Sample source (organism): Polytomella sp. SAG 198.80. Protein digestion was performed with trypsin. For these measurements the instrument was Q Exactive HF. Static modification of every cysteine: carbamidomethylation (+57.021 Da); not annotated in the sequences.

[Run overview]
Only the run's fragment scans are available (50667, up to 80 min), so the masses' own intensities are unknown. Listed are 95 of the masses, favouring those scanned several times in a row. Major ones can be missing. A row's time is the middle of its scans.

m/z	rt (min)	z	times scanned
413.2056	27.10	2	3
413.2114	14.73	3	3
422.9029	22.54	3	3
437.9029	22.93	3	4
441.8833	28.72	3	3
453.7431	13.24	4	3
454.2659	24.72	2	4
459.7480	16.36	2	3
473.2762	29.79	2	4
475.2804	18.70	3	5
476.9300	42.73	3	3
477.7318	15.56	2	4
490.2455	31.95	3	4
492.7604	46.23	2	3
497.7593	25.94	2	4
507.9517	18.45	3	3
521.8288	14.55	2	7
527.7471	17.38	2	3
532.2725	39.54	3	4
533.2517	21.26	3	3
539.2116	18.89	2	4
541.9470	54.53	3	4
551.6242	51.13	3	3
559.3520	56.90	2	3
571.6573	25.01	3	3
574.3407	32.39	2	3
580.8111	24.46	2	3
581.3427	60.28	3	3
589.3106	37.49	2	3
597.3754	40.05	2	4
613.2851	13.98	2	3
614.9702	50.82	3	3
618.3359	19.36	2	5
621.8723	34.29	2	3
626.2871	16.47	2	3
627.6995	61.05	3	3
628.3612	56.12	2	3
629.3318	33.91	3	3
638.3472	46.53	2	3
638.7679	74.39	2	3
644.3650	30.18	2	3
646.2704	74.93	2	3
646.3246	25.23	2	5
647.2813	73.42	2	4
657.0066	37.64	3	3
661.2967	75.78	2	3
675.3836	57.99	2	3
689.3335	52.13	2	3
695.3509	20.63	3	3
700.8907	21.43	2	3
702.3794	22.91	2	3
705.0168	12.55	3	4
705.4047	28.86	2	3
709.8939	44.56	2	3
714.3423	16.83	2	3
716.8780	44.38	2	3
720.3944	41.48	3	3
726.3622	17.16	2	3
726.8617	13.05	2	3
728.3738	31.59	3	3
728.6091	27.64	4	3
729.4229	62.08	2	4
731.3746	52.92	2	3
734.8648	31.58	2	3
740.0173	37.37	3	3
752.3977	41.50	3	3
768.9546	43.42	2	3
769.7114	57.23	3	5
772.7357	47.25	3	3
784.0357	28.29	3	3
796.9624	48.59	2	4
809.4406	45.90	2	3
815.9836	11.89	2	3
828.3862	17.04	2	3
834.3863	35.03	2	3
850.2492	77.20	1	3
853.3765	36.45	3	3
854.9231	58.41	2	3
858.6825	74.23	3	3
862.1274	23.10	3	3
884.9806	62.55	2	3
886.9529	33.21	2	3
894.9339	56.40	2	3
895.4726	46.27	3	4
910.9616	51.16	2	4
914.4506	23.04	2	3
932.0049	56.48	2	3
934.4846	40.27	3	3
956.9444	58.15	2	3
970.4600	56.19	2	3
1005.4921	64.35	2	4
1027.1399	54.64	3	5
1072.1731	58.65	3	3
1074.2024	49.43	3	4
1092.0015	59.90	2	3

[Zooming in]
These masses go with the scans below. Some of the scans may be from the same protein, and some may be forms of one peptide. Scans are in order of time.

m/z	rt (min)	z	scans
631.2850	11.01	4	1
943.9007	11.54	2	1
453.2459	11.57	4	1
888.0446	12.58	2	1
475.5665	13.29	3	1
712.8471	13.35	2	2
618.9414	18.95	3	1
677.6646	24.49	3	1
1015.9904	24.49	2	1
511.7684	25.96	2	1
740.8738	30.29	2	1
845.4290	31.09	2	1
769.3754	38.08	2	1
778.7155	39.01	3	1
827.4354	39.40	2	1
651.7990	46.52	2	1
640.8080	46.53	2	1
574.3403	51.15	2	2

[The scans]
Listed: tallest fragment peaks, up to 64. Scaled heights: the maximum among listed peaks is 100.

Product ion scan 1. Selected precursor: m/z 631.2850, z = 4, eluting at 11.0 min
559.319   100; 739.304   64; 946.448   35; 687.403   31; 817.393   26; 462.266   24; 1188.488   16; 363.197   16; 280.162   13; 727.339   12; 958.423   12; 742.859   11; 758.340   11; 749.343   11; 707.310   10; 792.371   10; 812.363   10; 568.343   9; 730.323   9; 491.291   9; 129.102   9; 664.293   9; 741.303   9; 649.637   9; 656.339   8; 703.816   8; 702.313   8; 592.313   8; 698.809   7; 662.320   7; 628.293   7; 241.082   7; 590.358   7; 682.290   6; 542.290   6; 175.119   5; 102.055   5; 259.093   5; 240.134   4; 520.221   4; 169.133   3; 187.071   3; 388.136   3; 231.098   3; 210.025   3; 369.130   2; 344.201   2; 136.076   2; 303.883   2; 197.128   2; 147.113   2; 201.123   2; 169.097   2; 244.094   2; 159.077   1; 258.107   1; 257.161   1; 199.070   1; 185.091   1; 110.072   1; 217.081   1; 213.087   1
Assignment: KQGEGEEEAKEM[Oxidation]DVEEEPVSTR (90%)
Ion assignments:
m/z 175.119: y1
m/z 363.197: y3
m/z 462.266: y4
m/z 559.319: y5
m/z 280.162: y5++
m/z 817.393: y7
m/z 946.448: y8
m/z 257.161: b2
m/z 758.340: b7
m/z 958.423: b9
m/z 739.304: b13++
m/z 542.290: y5-NH3
m/z 240.134: b2-NH3
m/z 741.303: b7-NH3
m/z 159.077: GE-CO internal
m/z 169.133: PV-CO internal
m/z 187.071: GE internal
m/z 197.128: PV internal
m/z 231.098: EE-CO internal
m/z 241.082: EE-H2O internal
m/z 244.094: GEG internal
m/z 259.093: EE internal
m/z 388.136: EEE internal
m/z 102.055: imm. E

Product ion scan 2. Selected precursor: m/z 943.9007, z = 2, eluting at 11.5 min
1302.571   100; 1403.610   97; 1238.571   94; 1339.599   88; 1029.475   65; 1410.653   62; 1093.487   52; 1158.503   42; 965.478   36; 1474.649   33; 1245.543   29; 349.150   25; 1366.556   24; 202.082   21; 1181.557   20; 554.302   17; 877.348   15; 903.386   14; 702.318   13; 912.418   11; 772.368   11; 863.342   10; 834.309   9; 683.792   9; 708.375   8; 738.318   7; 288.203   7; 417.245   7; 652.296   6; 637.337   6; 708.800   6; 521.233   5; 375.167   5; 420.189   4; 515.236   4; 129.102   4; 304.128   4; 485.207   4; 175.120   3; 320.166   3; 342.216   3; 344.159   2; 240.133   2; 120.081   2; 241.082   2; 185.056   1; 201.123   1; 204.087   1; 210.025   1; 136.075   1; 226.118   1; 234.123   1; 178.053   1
Assignment: SNFATGSESSM[Oxidation]AM[Oxidation]HEIR (99%)
Ion assignments:
m/z 175.120: y1
m/z 288.203: y2
m/z 417.245: y3
m/z 554.302: y4
m/z 772.368: y6
m/z 1093.487: y9
m/z 1366.556: y12
m/z 683.792: y12++
m/z 202.082: b2
m/z 349.150: b3
m/z 420.189: b4
m/z 521.233: b5
m/z 637.337: y5-CH4SO
m/z 708.375: y6-CH4SO
m/z 1029.475: y9-CH4SO
m/z 1302.571: y12-CH4SO
m/z 1474.649: y14-CH4SO
m/z 185.056: b2-NH3
m/z 863.342: b9-H2O
m/z 120.081: imm. F

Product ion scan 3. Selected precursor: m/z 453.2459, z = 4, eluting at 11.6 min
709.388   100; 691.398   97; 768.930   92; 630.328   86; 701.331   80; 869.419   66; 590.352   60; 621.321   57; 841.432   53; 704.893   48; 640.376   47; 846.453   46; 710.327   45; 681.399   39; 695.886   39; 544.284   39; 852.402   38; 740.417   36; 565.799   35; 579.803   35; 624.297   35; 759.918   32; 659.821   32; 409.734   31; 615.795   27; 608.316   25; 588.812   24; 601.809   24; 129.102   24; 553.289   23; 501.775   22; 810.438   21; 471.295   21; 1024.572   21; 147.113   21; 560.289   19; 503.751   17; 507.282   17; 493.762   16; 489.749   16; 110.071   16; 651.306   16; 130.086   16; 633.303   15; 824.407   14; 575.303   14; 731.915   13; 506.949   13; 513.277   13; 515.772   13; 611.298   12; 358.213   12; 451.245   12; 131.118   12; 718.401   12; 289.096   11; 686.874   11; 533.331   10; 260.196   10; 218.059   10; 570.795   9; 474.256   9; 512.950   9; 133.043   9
Assignment: no peptide assigned

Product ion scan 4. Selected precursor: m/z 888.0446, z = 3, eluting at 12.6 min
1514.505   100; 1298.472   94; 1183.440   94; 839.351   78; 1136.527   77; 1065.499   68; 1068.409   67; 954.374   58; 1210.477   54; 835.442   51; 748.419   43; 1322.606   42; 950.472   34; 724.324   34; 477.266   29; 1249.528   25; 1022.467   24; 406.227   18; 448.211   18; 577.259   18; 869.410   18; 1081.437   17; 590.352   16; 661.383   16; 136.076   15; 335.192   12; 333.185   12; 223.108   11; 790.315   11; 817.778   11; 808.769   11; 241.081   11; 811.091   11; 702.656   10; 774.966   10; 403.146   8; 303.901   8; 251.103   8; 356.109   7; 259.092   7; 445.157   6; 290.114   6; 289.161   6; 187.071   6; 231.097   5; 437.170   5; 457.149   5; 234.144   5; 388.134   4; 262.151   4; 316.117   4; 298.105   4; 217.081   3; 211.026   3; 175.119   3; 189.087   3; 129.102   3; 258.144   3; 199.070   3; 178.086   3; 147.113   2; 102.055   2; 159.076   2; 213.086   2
Assignment: YSGEEEEKEEEGEADDSSALAATSK isolated at M+1 (99%)
Ion assignments:
m/z 147.113: y1
m/z 234.144: y2
m/z 335.192: y3
m/z 406.227: y4
m/z 477.266: y5
m/z 590.352: y6
m/z 661.383: y7
m/z 748.419: y8
m/z 835.442: y9
m/z 950.472: y10
m/z 1065.499: y11
m/z 1136.527: y12
m/z 1322.606: y14
m/z 1249.528: y24++
m/z 251.103: b2
m/z 437.170: b4
m/z 1081.437: b9
m/z 1210.477: b10
m/z 129.102: y1-H2O
m/z 290.114: b3-H2O
m/z 790.315: b14-NH3++
m/z 223.108: a2
m/z 159.076: SA internal
m/z 187.071: GE internal
m/z 189.087: TS internal
m/z 231.097: EE-CO internal
m/z 241.081: EE-H2O internal
m/z 258.144: EK internal
m/z 259.092: EE internal
m/z 388.134: EEE internal
m/z 403.146: SGEE internal
m/z 445.157: GEEE internal
m/z 102.055: imm. E
m/z 136.076: imm. Y

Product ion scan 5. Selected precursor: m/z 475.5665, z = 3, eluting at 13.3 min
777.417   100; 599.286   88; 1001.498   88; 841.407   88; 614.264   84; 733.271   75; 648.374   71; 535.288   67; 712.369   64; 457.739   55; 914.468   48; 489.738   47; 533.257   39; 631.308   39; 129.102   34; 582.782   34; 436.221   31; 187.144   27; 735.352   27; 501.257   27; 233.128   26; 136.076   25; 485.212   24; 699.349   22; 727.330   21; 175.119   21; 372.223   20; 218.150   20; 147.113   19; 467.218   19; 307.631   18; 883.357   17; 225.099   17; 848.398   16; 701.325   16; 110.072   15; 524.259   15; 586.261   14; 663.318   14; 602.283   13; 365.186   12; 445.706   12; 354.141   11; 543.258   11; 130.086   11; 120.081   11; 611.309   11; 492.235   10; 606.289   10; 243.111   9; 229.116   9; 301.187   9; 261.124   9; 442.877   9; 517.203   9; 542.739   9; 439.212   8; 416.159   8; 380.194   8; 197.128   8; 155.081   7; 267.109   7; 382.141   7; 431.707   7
Assignment: VPYSHELYAM[Oxidation]AK (99%)
Ion assignments:
m/z 147.113: y1
m/z 218.150: y2
m/z 365.186: y3
m/z 436.221: y4
m/z 599.286: y5
m/z 712.369: y6
m/z 841.407: y7
m/z 489.738: y8++
m/z 533.257: y9++
m/z 663.318: y11++
m/z 197.128: b2
m/z 129.102: y1-H2O
m/z 130.086: y1-NH3
m/z 301.187: y3-CH4SO
m/z 372.223: y4-CH4SO
m/z 535.288: y5-CH4SO
m/z 648.374: y6-CH4SO
m/z 777.417: y7-CH4SO
m/z 914.468: y8-CH4SO
m/z 457.739: y8-CH4SO++
m/z 1001.498: y9-CH4SO
m/z 501.257: y9-CH4SO++
m/z 354.141: SHE internal
m/z 380.194: HEL internal
m/z 382.141: YAM[Oxidation] internal
m/z 485.212: PYSH internal
m/z 517.203: YSHE internal
m/z 543.258: HELY internal
m/z 110.072: imm. H
m/z 136.076: imm. Y

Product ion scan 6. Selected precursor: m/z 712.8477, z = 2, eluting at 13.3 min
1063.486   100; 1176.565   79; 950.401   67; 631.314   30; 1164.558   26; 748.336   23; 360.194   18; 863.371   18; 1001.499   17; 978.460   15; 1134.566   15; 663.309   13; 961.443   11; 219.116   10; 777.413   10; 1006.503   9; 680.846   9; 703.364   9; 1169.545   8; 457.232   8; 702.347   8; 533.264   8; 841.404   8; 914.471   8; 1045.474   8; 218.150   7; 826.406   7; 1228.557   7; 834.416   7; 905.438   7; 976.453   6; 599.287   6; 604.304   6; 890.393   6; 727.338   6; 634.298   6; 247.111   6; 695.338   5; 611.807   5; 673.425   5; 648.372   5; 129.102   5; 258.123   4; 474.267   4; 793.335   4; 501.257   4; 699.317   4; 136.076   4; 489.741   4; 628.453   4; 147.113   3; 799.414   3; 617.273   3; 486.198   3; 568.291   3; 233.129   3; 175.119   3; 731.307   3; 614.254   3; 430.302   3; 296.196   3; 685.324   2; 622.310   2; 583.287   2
The same neutral mass as scan 5, in a different charge state and at about the same time. The peaks in common include that scan's y1, y2, y5, y7, y8++, y9++ and y11++.
Assignment: VPYSHELYAM[Oxidation]AK (99%)
Ion assignments:
m/z 147.113: y1
m/z 218.150: y2
m/z 599.287: y5
m/z 841.404: y7
m/z 978.460: y8
m/z 489.741: y8++
m/z 533.264: y9++
m/z 1228.557: y10
m/z 663.309: y11++
m/z 360.194: b3
m/z 826.406: b7
m/z 129.102: y1-H2O
m/z 648.372: y6-CH4SO
m/z 695.338: y6-NH3
m/z 777.413: y7-CH4SO
m/z 914.471: y8-CH4SO
m/z 961.443: y8-NH3
m/z 1001.499: y9-CH4SO
m/z 501.257: y9-CH4SO++
m/z 631.314: y11-CH4SO++
m/z 680.846: prec-CH4SO++
m/z 136.076: imm. Y

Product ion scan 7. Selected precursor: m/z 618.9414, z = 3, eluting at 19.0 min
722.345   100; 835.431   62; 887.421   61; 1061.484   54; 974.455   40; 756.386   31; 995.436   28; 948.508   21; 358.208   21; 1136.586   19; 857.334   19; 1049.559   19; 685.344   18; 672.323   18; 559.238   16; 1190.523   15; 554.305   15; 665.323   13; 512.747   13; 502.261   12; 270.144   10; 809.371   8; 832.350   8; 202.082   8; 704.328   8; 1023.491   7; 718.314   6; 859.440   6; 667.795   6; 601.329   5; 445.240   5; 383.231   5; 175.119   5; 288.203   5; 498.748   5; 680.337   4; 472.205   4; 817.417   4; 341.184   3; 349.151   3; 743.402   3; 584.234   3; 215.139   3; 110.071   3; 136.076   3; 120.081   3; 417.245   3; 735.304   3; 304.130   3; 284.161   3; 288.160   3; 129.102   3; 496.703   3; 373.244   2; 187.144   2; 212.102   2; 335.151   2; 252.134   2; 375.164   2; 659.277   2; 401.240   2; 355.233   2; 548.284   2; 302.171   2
Relative to scan 2, the neutral mass is about 31.98 Da lighter. Shared peaks include that scan's b2, b3, y1, y2, y3 and y4. Moved by the same mass, divided by the ion's charge: scan 2's y9 to 1061.484, y12++ to 667.795.
Assignment: SNFATGSESSMAMHEIR (99%)
Ion assignments:
m/z 175.119: y1
m/z 288.203: y2
m/z 417.245: y3
m/z 554.305: y4
m/z 685.344: y5
m/z 756.386: y6
m/z 887.421: y7
m/z 974.455: y8
m/z 1061.484: y9
m/z 1190.523: y10
m/z 667.795: y12++
m/z 718.314: y13++
m/z 202.082: b2
m/z 349.151: b3
m/z 659.277: y12-NH3++
m/z 110.071: imm. H
m/z 120.081: imm. F
Probable co-eluting peptide: VSTLIGYGSPNK/2 at m/z 618.34, with y3 358.208, b4 401.240, y4 445.240, y5 502.261, y6 665.323, y7 722.345, y8 835.431, y9 948.508, y10 1049.559, y11 1136.586

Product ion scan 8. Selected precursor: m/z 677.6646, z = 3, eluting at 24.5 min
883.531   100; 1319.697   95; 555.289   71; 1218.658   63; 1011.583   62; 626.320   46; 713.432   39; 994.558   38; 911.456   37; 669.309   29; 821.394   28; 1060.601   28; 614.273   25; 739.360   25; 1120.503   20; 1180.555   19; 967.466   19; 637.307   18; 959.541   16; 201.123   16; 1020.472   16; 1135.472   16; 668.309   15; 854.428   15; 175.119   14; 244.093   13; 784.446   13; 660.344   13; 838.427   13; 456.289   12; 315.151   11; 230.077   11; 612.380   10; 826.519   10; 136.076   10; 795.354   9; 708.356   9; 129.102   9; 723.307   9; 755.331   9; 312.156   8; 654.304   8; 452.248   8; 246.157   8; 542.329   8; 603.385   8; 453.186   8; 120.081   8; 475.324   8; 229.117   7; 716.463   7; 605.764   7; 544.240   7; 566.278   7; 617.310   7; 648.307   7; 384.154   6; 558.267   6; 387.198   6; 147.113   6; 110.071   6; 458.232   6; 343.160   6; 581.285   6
Assignment: AASYGQDITNVGEVAPAPDR (90%)
Ion assignments:
m/z 175.119: y1
m/z 387.198: y3
m/z 458.232: y4
m/z 555.289: y5
m/z 626.320: y6
m/z 854.428: y8
m/z 911.456: y9
m/z 708.356: y7-NH3
m/z 136.076: imm. Y

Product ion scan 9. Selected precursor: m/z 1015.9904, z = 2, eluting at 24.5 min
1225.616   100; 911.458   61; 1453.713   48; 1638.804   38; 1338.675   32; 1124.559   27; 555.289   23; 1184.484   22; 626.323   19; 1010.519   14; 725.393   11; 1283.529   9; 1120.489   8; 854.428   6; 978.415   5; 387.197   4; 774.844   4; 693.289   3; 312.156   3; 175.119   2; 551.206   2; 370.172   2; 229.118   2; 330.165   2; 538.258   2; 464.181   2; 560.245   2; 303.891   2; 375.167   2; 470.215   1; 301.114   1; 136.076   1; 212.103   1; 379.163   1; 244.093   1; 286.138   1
The same neutral mass as scan 8, in a different charge state and at about the same time. Shared peaks include that scan's y1, y3, y5, y6, y8 and y9.
Assignment: AASYGQDITNVGEVAPAPDR (99%)
Ion assignments:
m/z 175.119: y1
m/z 387.197: y3
m/z 555.289: y5
m/z 626.323: y6
m/z 725.393: y7
m/z 854.428: y8
m/z 911.458: y9
m/z 1010.519: y10
m/z 1124.559: y11
m/z 1225.616: y12
m/z 1338.675: y13
m/z 1453.713: y14
m/z 1638.804: y16
m/z 693.289: b7
m/z 370.172: y3-NH3
m/z 538.258: y5-NH3
m/z 212.103: b3-H2O
m/z 375.167: b4-H2O
m/z 560.245: b6-H2O
m/z 229.118: DI internal
m/z 244.093: QD internal
m/z 286.138: VGE internal
m/z 301.114: GQD internal
m/z 312.156: DIT-H2O internal
m/z 330.165: DIT internal
m/z 379.163: ASYG internal
m/z 136.076: imm. Y

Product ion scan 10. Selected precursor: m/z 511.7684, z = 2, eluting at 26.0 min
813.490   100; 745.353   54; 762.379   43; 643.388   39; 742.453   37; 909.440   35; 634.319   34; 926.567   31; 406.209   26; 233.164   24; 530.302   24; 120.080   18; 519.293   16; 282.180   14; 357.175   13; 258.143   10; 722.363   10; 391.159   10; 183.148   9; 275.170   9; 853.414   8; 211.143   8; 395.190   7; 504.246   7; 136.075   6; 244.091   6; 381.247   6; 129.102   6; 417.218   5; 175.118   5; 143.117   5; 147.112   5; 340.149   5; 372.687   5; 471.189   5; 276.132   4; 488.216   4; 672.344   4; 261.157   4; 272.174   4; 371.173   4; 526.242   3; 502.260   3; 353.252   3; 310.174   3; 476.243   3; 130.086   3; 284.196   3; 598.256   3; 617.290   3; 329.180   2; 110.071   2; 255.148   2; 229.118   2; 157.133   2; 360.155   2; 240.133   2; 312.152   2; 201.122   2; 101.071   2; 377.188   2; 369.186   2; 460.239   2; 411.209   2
Assignment: LFQDIMQK (99%)
Ion assignments:
m/z 147.112: y1
m/z 275.170: y2
m/z 406.209: y3
m/z 519.293: y4
m/z 634.319: y5
m/z 762.379: y6
m/z 909.440: y7
m/z 261.157: b2
m/z 504.246: b4
m/z 129.102: y1-H2O
m/z 130.086: y1-NH3
m/z 258.143: y2-NH3
m/z 617.290: y5-NH3
m/z 745.353: y6-NH3
m/z 372.687: y6-H2O++
m/z 233.164: a2
m/z 201.122: DI-CO internal
m/z 229.118: DI internal
m/z 244.091: QD internal
m/z 276.132: FQ internal
m/z 357.175: QDI internal
m/z 360.155: DIM internal
m/z 391.159: FQD internal
m/z 488.216: QDIM internal
m/z 101.071: imm. Q
m/z 120.080: imm. F

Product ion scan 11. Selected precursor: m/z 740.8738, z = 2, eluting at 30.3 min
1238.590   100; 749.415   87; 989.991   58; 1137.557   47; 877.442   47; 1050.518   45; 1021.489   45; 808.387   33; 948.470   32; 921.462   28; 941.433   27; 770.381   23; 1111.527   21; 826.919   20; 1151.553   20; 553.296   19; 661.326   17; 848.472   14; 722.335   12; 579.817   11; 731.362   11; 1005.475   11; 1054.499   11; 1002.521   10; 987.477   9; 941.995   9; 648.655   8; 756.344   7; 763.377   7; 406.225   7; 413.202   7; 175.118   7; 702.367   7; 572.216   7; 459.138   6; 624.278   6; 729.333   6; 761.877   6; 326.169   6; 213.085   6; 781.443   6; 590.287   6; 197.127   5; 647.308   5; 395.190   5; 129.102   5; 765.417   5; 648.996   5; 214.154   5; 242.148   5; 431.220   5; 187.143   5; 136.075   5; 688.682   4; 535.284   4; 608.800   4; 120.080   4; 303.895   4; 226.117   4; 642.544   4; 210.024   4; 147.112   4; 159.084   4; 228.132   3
Assignment: ETLSSDVPVFSATK (99%)
Ion assignments:
m/z 147.112: y1
m/z 406.225: y4
m/z 553.296: y5
m/z 749.415: y7
m/z 848.472: y8
m/z 1137.557: y11
m/z 431.220: b4
m/z 129.102: y1-H2O
m/z 535.284: y5-H2O
m/z 213.085: b2-H2O
m/z 326.169: b3-H2O
m/z 413.202: b4-H2O
m/z 120.080: imm. F
Probable co-eluting peptide: QLSTELFAETANR/2 at m/z 740.37, with y1 175.118, b2 242.148, y5 590.287, y6 661.326, y7 808.387, y9 1050.518, y11 1238.590

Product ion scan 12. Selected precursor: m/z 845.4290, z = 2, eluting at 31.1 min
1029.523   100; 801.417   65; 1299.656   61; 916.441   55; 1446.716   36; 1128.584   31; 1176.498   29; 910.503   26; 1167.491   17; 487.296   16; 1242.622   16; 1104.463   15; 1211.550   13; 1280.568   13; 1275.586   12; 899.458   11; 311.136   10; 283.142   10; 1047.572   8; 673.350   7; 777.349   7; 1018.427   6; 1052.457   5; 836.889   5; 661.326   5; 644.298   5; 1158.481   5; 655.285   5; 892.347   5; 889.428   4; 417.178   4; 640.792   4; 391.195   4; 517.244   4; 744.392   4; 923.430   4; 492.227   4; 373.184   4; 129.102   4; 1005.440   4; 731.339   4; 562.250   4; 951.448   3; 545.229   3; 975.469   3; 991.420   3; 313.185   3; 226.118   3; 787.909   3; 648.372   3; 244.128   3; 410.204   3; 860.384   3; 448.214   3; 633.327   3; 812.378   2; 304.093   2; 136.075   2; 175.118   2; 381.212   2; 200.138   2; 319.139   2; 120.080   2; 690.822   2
Assignment: DKFGNVIDGAADAIQR (99%)
Ion assignments:
m/z 175.118: y1
m/z 487.296: y4
m/z 673.350: y6
m/z 744.392: y7
m/z 801.417: y8
m/z 916.441: y9
m/z 1029.523: y10
m/z 1128.584: y11
m/z 1242.622: y12
m/z 1299.656: y13
m/z 1446.716: y14
m/z 787.909: y15++
m/z 244.128: b2
m/z 391.195: b3
m/z 448.214: b4
m/z 562.250: b5
m/z 661.326: b6
m/z 889.428: b8
m/z 226.118: b2-H2O
m/z 373.184: b3-H2O
m/z 545.229: b5-NH3
m/z 644.298: b6-NH3
m/z 633.327: a6
m/z 313.185: AIQ internal
m/z 319.139: FGN internal
m/z 120.080: imm. F

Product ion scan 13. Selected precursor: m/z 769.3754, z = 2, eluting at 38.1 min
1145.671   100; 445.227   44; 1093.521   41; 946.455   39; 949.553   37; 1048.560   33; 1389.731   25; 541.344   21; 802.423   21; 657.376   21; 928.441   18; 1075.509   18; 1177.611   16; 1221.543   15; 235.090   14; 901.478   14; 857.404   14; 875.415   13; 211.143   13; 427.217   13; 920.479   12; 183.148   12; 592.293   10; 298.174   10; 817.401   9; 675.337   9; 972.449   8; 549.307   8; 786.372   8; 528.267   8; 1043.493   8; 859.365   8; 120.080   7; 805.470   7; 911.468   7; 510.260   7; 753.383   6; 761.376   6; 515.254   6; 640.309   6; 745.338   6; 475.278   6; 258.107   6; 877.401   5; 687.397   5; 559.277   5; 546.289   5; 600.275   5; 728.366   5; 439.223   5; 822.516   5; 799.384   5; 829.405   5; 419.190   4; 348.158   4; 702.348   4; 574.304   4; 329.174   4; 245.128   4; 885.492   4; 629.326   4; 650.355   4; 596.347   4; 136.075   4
Assignment: EKQAAFEAAFPLSE (90%)
Ion assignments:
m/z 235.090: y2
m/z 445.227: y4
m/z 592.293: y5
m/z 528.267: b5
m/z 675.337: b6
m/z 875.415: b8
m/z 946.455: b9
m/z 1093.521: b10
m/z 427.217: y4-H2O
m/z 439.223: b4-H2O
m/z 510.260: b5-H2O
m/z 786.372: b7-H2O
m/z 857.404: b8-H2O
m/z 928.441: b9-H2O
m/z 1075.509: b10-H2O
m/z 298.174: PLS internal
m/z 419.190: AAFE internal
m/z 120.080: imm. F

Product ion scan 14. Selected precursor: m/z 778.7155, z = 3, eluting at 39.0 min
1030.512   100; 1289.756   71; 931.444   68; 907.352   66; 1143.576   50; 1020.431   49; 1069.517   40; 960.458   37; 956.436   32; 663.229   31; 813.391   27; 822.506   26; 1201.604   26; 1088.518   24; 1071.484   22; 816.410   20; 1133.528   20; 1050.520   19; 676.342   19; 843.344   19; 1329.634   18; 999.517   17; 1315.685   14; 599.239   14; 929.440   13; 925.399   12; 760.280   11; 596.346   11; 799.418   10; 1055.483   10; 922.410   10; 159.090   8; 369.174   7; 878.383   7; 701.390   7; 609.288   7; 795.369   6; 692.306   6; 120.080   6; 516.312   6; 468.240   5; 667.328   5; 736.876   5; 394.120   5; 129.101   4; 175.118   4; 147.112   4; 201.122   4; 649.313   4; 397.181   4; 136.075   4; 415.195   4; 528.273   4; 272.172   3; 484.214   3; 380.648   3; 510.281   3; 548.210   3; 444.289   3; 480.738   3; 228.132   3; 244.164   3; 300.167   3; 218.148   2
Assignment: RM[Oxidation]EDDPFIIIQFHCQQLK (99%)
Ion assignments:
m/z 147.112: y1
m/z 516.312: y4
m/z 676.342: y5
m/z 813.391: y6
m/z 960.458: y7
m/z 480.738: y7++
m/z 1088.518: y8
m/z 1201.604: y9
m/z 548.210: b4
m/z 663.229: b5
m/z 760.280: b6
m/z 380.648: b6++
m/z 907.352: b7
m/z 1020.431: b8
m/z 1133.528: b9
m/z 129.101: y1-H2O
m/z 1071.484: y8-NH3
m/z 484.214: b4-CH4SO
m/z 599.239: b5-CH4SO
m/z 956.436: b8-CH4SO
m/z 1069.517: b9-CH4SO
m/z 120.080: imm. F

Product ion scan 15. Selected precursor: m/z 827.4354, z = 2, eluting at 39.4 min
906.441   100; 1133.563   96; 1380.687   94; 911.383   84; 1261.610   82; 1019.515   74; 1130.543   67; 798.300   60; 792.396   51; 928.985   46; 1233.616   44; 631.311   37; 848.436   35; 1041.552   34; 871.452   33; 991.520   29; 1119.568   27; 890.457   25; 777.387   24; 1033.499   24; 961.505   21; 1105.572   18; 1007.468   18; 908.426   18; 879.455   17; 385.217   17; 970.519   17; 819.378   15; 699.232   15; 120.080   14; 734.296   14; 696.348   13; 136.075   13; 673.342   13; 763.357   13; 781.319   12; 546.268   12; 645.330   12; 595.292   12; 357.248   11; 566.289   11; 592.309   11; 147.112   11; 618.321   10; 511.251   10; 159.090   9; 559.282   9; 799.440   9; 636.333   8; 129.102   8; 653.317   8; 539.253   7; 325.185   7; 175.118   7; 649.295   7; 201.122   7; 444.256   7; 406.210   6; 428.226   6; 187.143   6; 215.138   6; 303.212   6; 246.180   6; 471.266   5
Assignment: IRDPYFNLNQFVK (99%)
Ion assignments:
m/z 147.112: y1
m/z 246.180: y2
m/z 385.217: b3
m/z 645.330: b5
m/z 792.396: b6
m/z 906.441: b7
m/z 1019.515: b8
m/z 1133.563: b9
m/z 1261.610: b10
m/z 631.311: b10++
m/z 129.102: y1-H2O
m/z 618.321: y5-NH3
m/z 696.348: b11-NH3++
m/z 991.520: a8
m/z 1105.572: a9
m/z 120.080: imm. F
m/z 136.075: imm. Y

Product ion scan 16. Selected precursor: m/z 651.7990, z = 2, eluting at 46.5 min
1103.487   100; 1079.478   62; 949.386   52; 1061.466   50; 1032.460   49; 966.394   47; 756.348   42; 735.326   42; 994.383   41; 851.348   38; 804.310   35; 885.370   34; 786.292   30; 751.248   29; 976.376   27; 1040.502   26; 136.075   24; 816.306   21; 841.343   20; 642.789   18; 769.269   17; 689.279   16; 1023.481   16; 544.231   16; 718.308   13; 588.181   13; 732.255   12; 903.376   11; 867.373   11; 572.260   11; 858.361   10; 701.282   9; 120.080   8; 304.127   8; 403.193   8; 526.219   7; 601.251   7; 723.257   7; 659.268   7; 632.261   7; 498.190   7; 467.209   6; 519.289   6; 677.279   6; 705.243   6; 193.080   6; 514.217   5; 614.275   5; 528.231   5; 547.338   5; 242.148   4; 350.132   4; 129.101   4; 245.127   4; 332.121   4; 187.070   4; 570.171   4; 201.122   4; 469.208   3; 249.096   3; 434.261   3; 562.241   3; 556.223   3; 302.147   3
Assignment: unidentified

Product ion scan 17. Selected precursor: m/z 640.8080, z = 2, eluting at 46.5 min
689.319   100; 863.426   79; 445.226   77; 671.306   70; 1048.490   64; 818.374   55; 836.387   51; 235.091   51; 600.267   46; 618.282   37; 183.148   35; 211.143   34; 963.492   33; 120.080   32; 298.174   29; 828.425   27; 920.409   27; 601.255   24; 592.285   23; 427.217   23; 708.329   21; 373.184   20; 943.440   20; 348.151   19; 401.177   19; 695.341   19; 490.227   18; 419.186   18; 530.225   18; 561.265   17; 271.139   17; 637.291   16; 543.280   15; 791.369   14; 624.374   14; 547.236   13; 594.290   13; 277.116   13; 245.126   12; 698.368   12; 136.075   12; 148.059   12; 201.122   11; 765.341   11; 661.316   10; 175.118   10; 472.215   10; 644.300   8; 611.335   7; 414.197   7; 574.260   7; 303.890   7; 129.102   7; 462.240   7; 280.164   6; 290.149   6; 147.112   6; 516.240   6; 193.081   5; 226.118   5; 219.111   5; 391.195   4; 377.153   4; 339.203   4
Against scan 13, this peptide measures about 257.13 Da lighter. The peaks in common include scan 13's y2, y4 and y5. Shifted by that mass: scan 13's b5 to 271.139 (b3 here), b8 to 618.282 (b6 here), b9 to 689.319 (b7 here), b10 to 836.387 (b8 here).
Assignment: QAAFEAAFPLSE (99%)
Ion assignments:
m/z 148.059: y1
m/z 235.091: y2
m/z 445.226: y4
m/z 592.285: y5
m/z 271.139: b3
m/z 618.282: b6
m/z 689.319: b7
m/z 836.387: b8
m/z 427.217: y4-H2O
m/z 401.177: b4-NH3
m/z 530.225: b5-NH3
m/z 600.267: b6-H2O
m/z 601.255: b6-NH3
m/z 671.306: b7-H2O
m/z 818.374: b8-H2O
m/z 183.148: PL-CO internal
m/z 201.122: LS internal
m/z 211.143: PL internal
m/z 219.111: AF internal
m/z 245.126: FP internal
m/z 277.116: FE internal
m/z 280.164: PLS-H2O internal
m/z 290.149: AAF internal
m/z 298.174: PLS internal
m/z 348.151: AFE internal
m/z 120.080: imm. F

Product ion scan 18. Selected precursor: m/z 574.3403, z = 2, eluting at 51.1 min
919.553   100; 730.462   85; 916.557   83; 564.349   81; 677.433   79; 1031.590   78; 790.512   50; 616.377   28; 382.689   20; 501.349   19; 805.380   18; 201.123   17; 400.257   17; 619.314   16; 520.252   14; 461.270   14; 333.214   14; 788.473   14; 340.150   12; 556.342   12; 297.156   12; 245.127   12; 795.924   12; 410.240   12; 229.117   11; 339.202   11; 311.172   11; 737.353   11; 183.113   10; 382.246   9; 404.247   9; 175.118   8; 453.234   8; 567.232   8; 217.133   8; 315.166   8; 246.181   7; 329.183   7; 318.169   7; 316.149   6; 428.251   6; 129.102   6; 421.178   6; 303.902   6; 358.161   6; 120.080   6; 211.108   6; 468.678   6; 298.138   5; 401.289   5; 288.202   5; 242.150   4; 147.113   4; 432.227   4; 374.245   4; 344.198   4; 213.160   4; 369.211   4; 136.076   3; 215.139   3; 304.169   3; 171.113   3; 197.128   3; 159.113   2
Assignment: EVELIYLLR (99%)
Ion assignments:
m/z 175.118: y1
m/z 288.202: y2
m/z 401.289: y3
m/z 564.349: y4
m/z 677.433: y5
m/z 790.512: y6
m/z 919.553: y7
m/z 229.117: b2
m/z 358.161: b3
m/z 211.108: b2-H2O
m/z 340.150: b3-H2O
m/z 453.234: b4-H2O
m/z 201.123: a2
m/z 136.076: imm. Y

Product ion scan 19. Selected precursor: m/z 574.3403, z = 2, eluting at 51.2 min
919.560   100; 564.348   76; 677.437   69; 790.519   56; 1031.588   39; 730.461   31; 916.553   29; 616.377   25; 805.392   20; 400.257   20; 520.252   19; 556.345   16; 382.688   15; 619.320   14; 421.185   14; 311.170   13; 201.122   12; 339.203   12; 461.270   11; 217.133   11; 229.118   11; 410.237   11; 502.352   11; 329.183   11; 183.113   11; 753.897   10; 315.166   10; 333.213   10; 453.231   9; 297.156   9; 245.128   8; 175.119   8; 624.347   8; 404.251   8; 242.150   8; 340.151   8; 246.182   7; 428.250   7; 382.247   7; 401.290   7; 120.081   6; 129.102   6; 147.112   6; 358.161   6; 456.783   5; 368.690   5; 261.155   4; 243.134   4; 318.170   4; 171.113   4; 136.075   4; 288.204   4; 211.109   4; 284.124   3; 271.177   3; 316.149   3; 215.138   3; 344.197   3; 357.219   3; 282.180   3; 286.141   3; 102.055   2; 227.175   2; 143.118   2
The same precursor as scan 18 and at about the same time. Recurring here: scan 18's b3, y1, y2, y3, y4, y5, y6 and y7.
Assignment: EVELIYLLR (99%)
Ion assignments:
m/z 175.119: y1
m/z 288.204: y2
m/z 401.290: y3
m/z 564.348: y4
m/z 677.437: y5
m/z 790.519: y6
m/z 919.560: y7
m/z 229.118: b2
m/z 358.161: b3
m/z 271.177: y2-NH3
m/z 211.109: b2-H2O
m/z 340.151: b3-H2O
m/z 453.231: b4-H2O
m/z 102.055: a1
m/z 201.122: a2
m/z 215.138: EL-CO internal
m/z 227.175: LI internal
m/z 243.134: EL internal
m/z 136.075: imm. Y

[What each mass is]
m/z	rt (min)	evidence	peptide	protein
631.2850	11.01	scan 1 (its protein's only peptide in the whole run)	KQGEGEEEAKEM[Oxidation]DVEEEPVSTR	Uncharacterized protein (A0A7S0VCV2) (rests on one peptide)
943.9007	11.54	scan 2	SNFATGSESSM[Oxidation]AM[Oxidation]HEIR	Tim44-like domain-containing protein (A0A7S0UX04)
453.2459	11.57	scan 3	unlabelled	-
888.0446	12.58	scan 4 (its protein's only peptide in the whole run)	YSGEEEEKEEEGEADDSSALAATSK isolated at M+1	DNA topoisomerase 2 (A0A7S0VEL9) (rests on one peptide)
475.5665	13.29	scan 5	VPYSHELYAM[Oxidation]AK	Uncharacterized protein (A0A7S0UMB8)
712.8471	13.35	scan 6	VPYSHELYAM[Oxidation]AK	Uncharacterized protein (A0A7S0UMB8)
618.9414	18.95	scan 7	SNFATGSESSMAMHEIR	Tim44-like domain-containing protein (A0A7S0UX04)
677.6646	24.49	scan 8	AASYGQDITNVGEVAPAPDR	Chorismate mutase (A0A7S0V2C0)
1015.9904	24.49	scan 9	AASYGQDITNVGEVAPAPDR	Chorismate mutase (A0A7S0V2C0)
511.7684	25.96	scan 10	LFQDIMQK	Uncharacterized protein (A0A7S0UMB8)
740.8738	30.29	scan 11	ETLSSDVPVFSATK	Tim44-like domain-containing protein (A0A7S0UX04)
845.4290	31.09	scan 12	DKFGNVIDGAADAIQR	Tim44-like domain-containing protein (A0A7S0UX04)
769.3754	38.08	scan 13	EKQAAFEAAFPLSE	Uncharacterized protein (A0A7S0UMB8)
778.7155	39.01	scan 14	RM[Oxidation]EDDPFIIIQFHCQQLK	Tim44-like domain-containing protein (A0A7S0UX04)
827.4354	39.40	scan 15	IRDPYFNLNQFVK	Tim44-like domain-containing protein (A0A7S0UX04)
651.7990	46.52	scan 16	unlabelled	-
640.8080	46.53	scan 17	QAAFEAAFPLSE	Uncharacterized protein (A0A7S0UMB8)
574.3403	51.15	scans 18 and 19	EVELIYLLR	Chorismate mutase (A0A7S0V2C0)

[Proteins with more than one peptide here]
- Scans 2, 7, 11, 12, 14 and 15: 5 peptides of Tim44-like domain-containing protein (PPAR00522_LOCUS6551, A0A7S0UX04, Polytomella parva). These scans cover residues 112-125, 214-243, 307-324 and 328-343 of its 383 residues.
- Scans 5, 6, 10, 13 and 17: 4 peptides of Uncharacterized protein (PPAR00522_LOCUS350, A0A7S0UMB8, Polytomella parva). These scans cover residues 5-16, 56-63 and 87-100 of its 100 residues.
- Scans 8, 9, 18 and 19: 2 peptides of Chorismate mutase (PPAR00522_LOCUS8799, A0A7S0V2C0, Polytomella parva). These scans cover residues 242-261 and 317-325 of its 331 residues.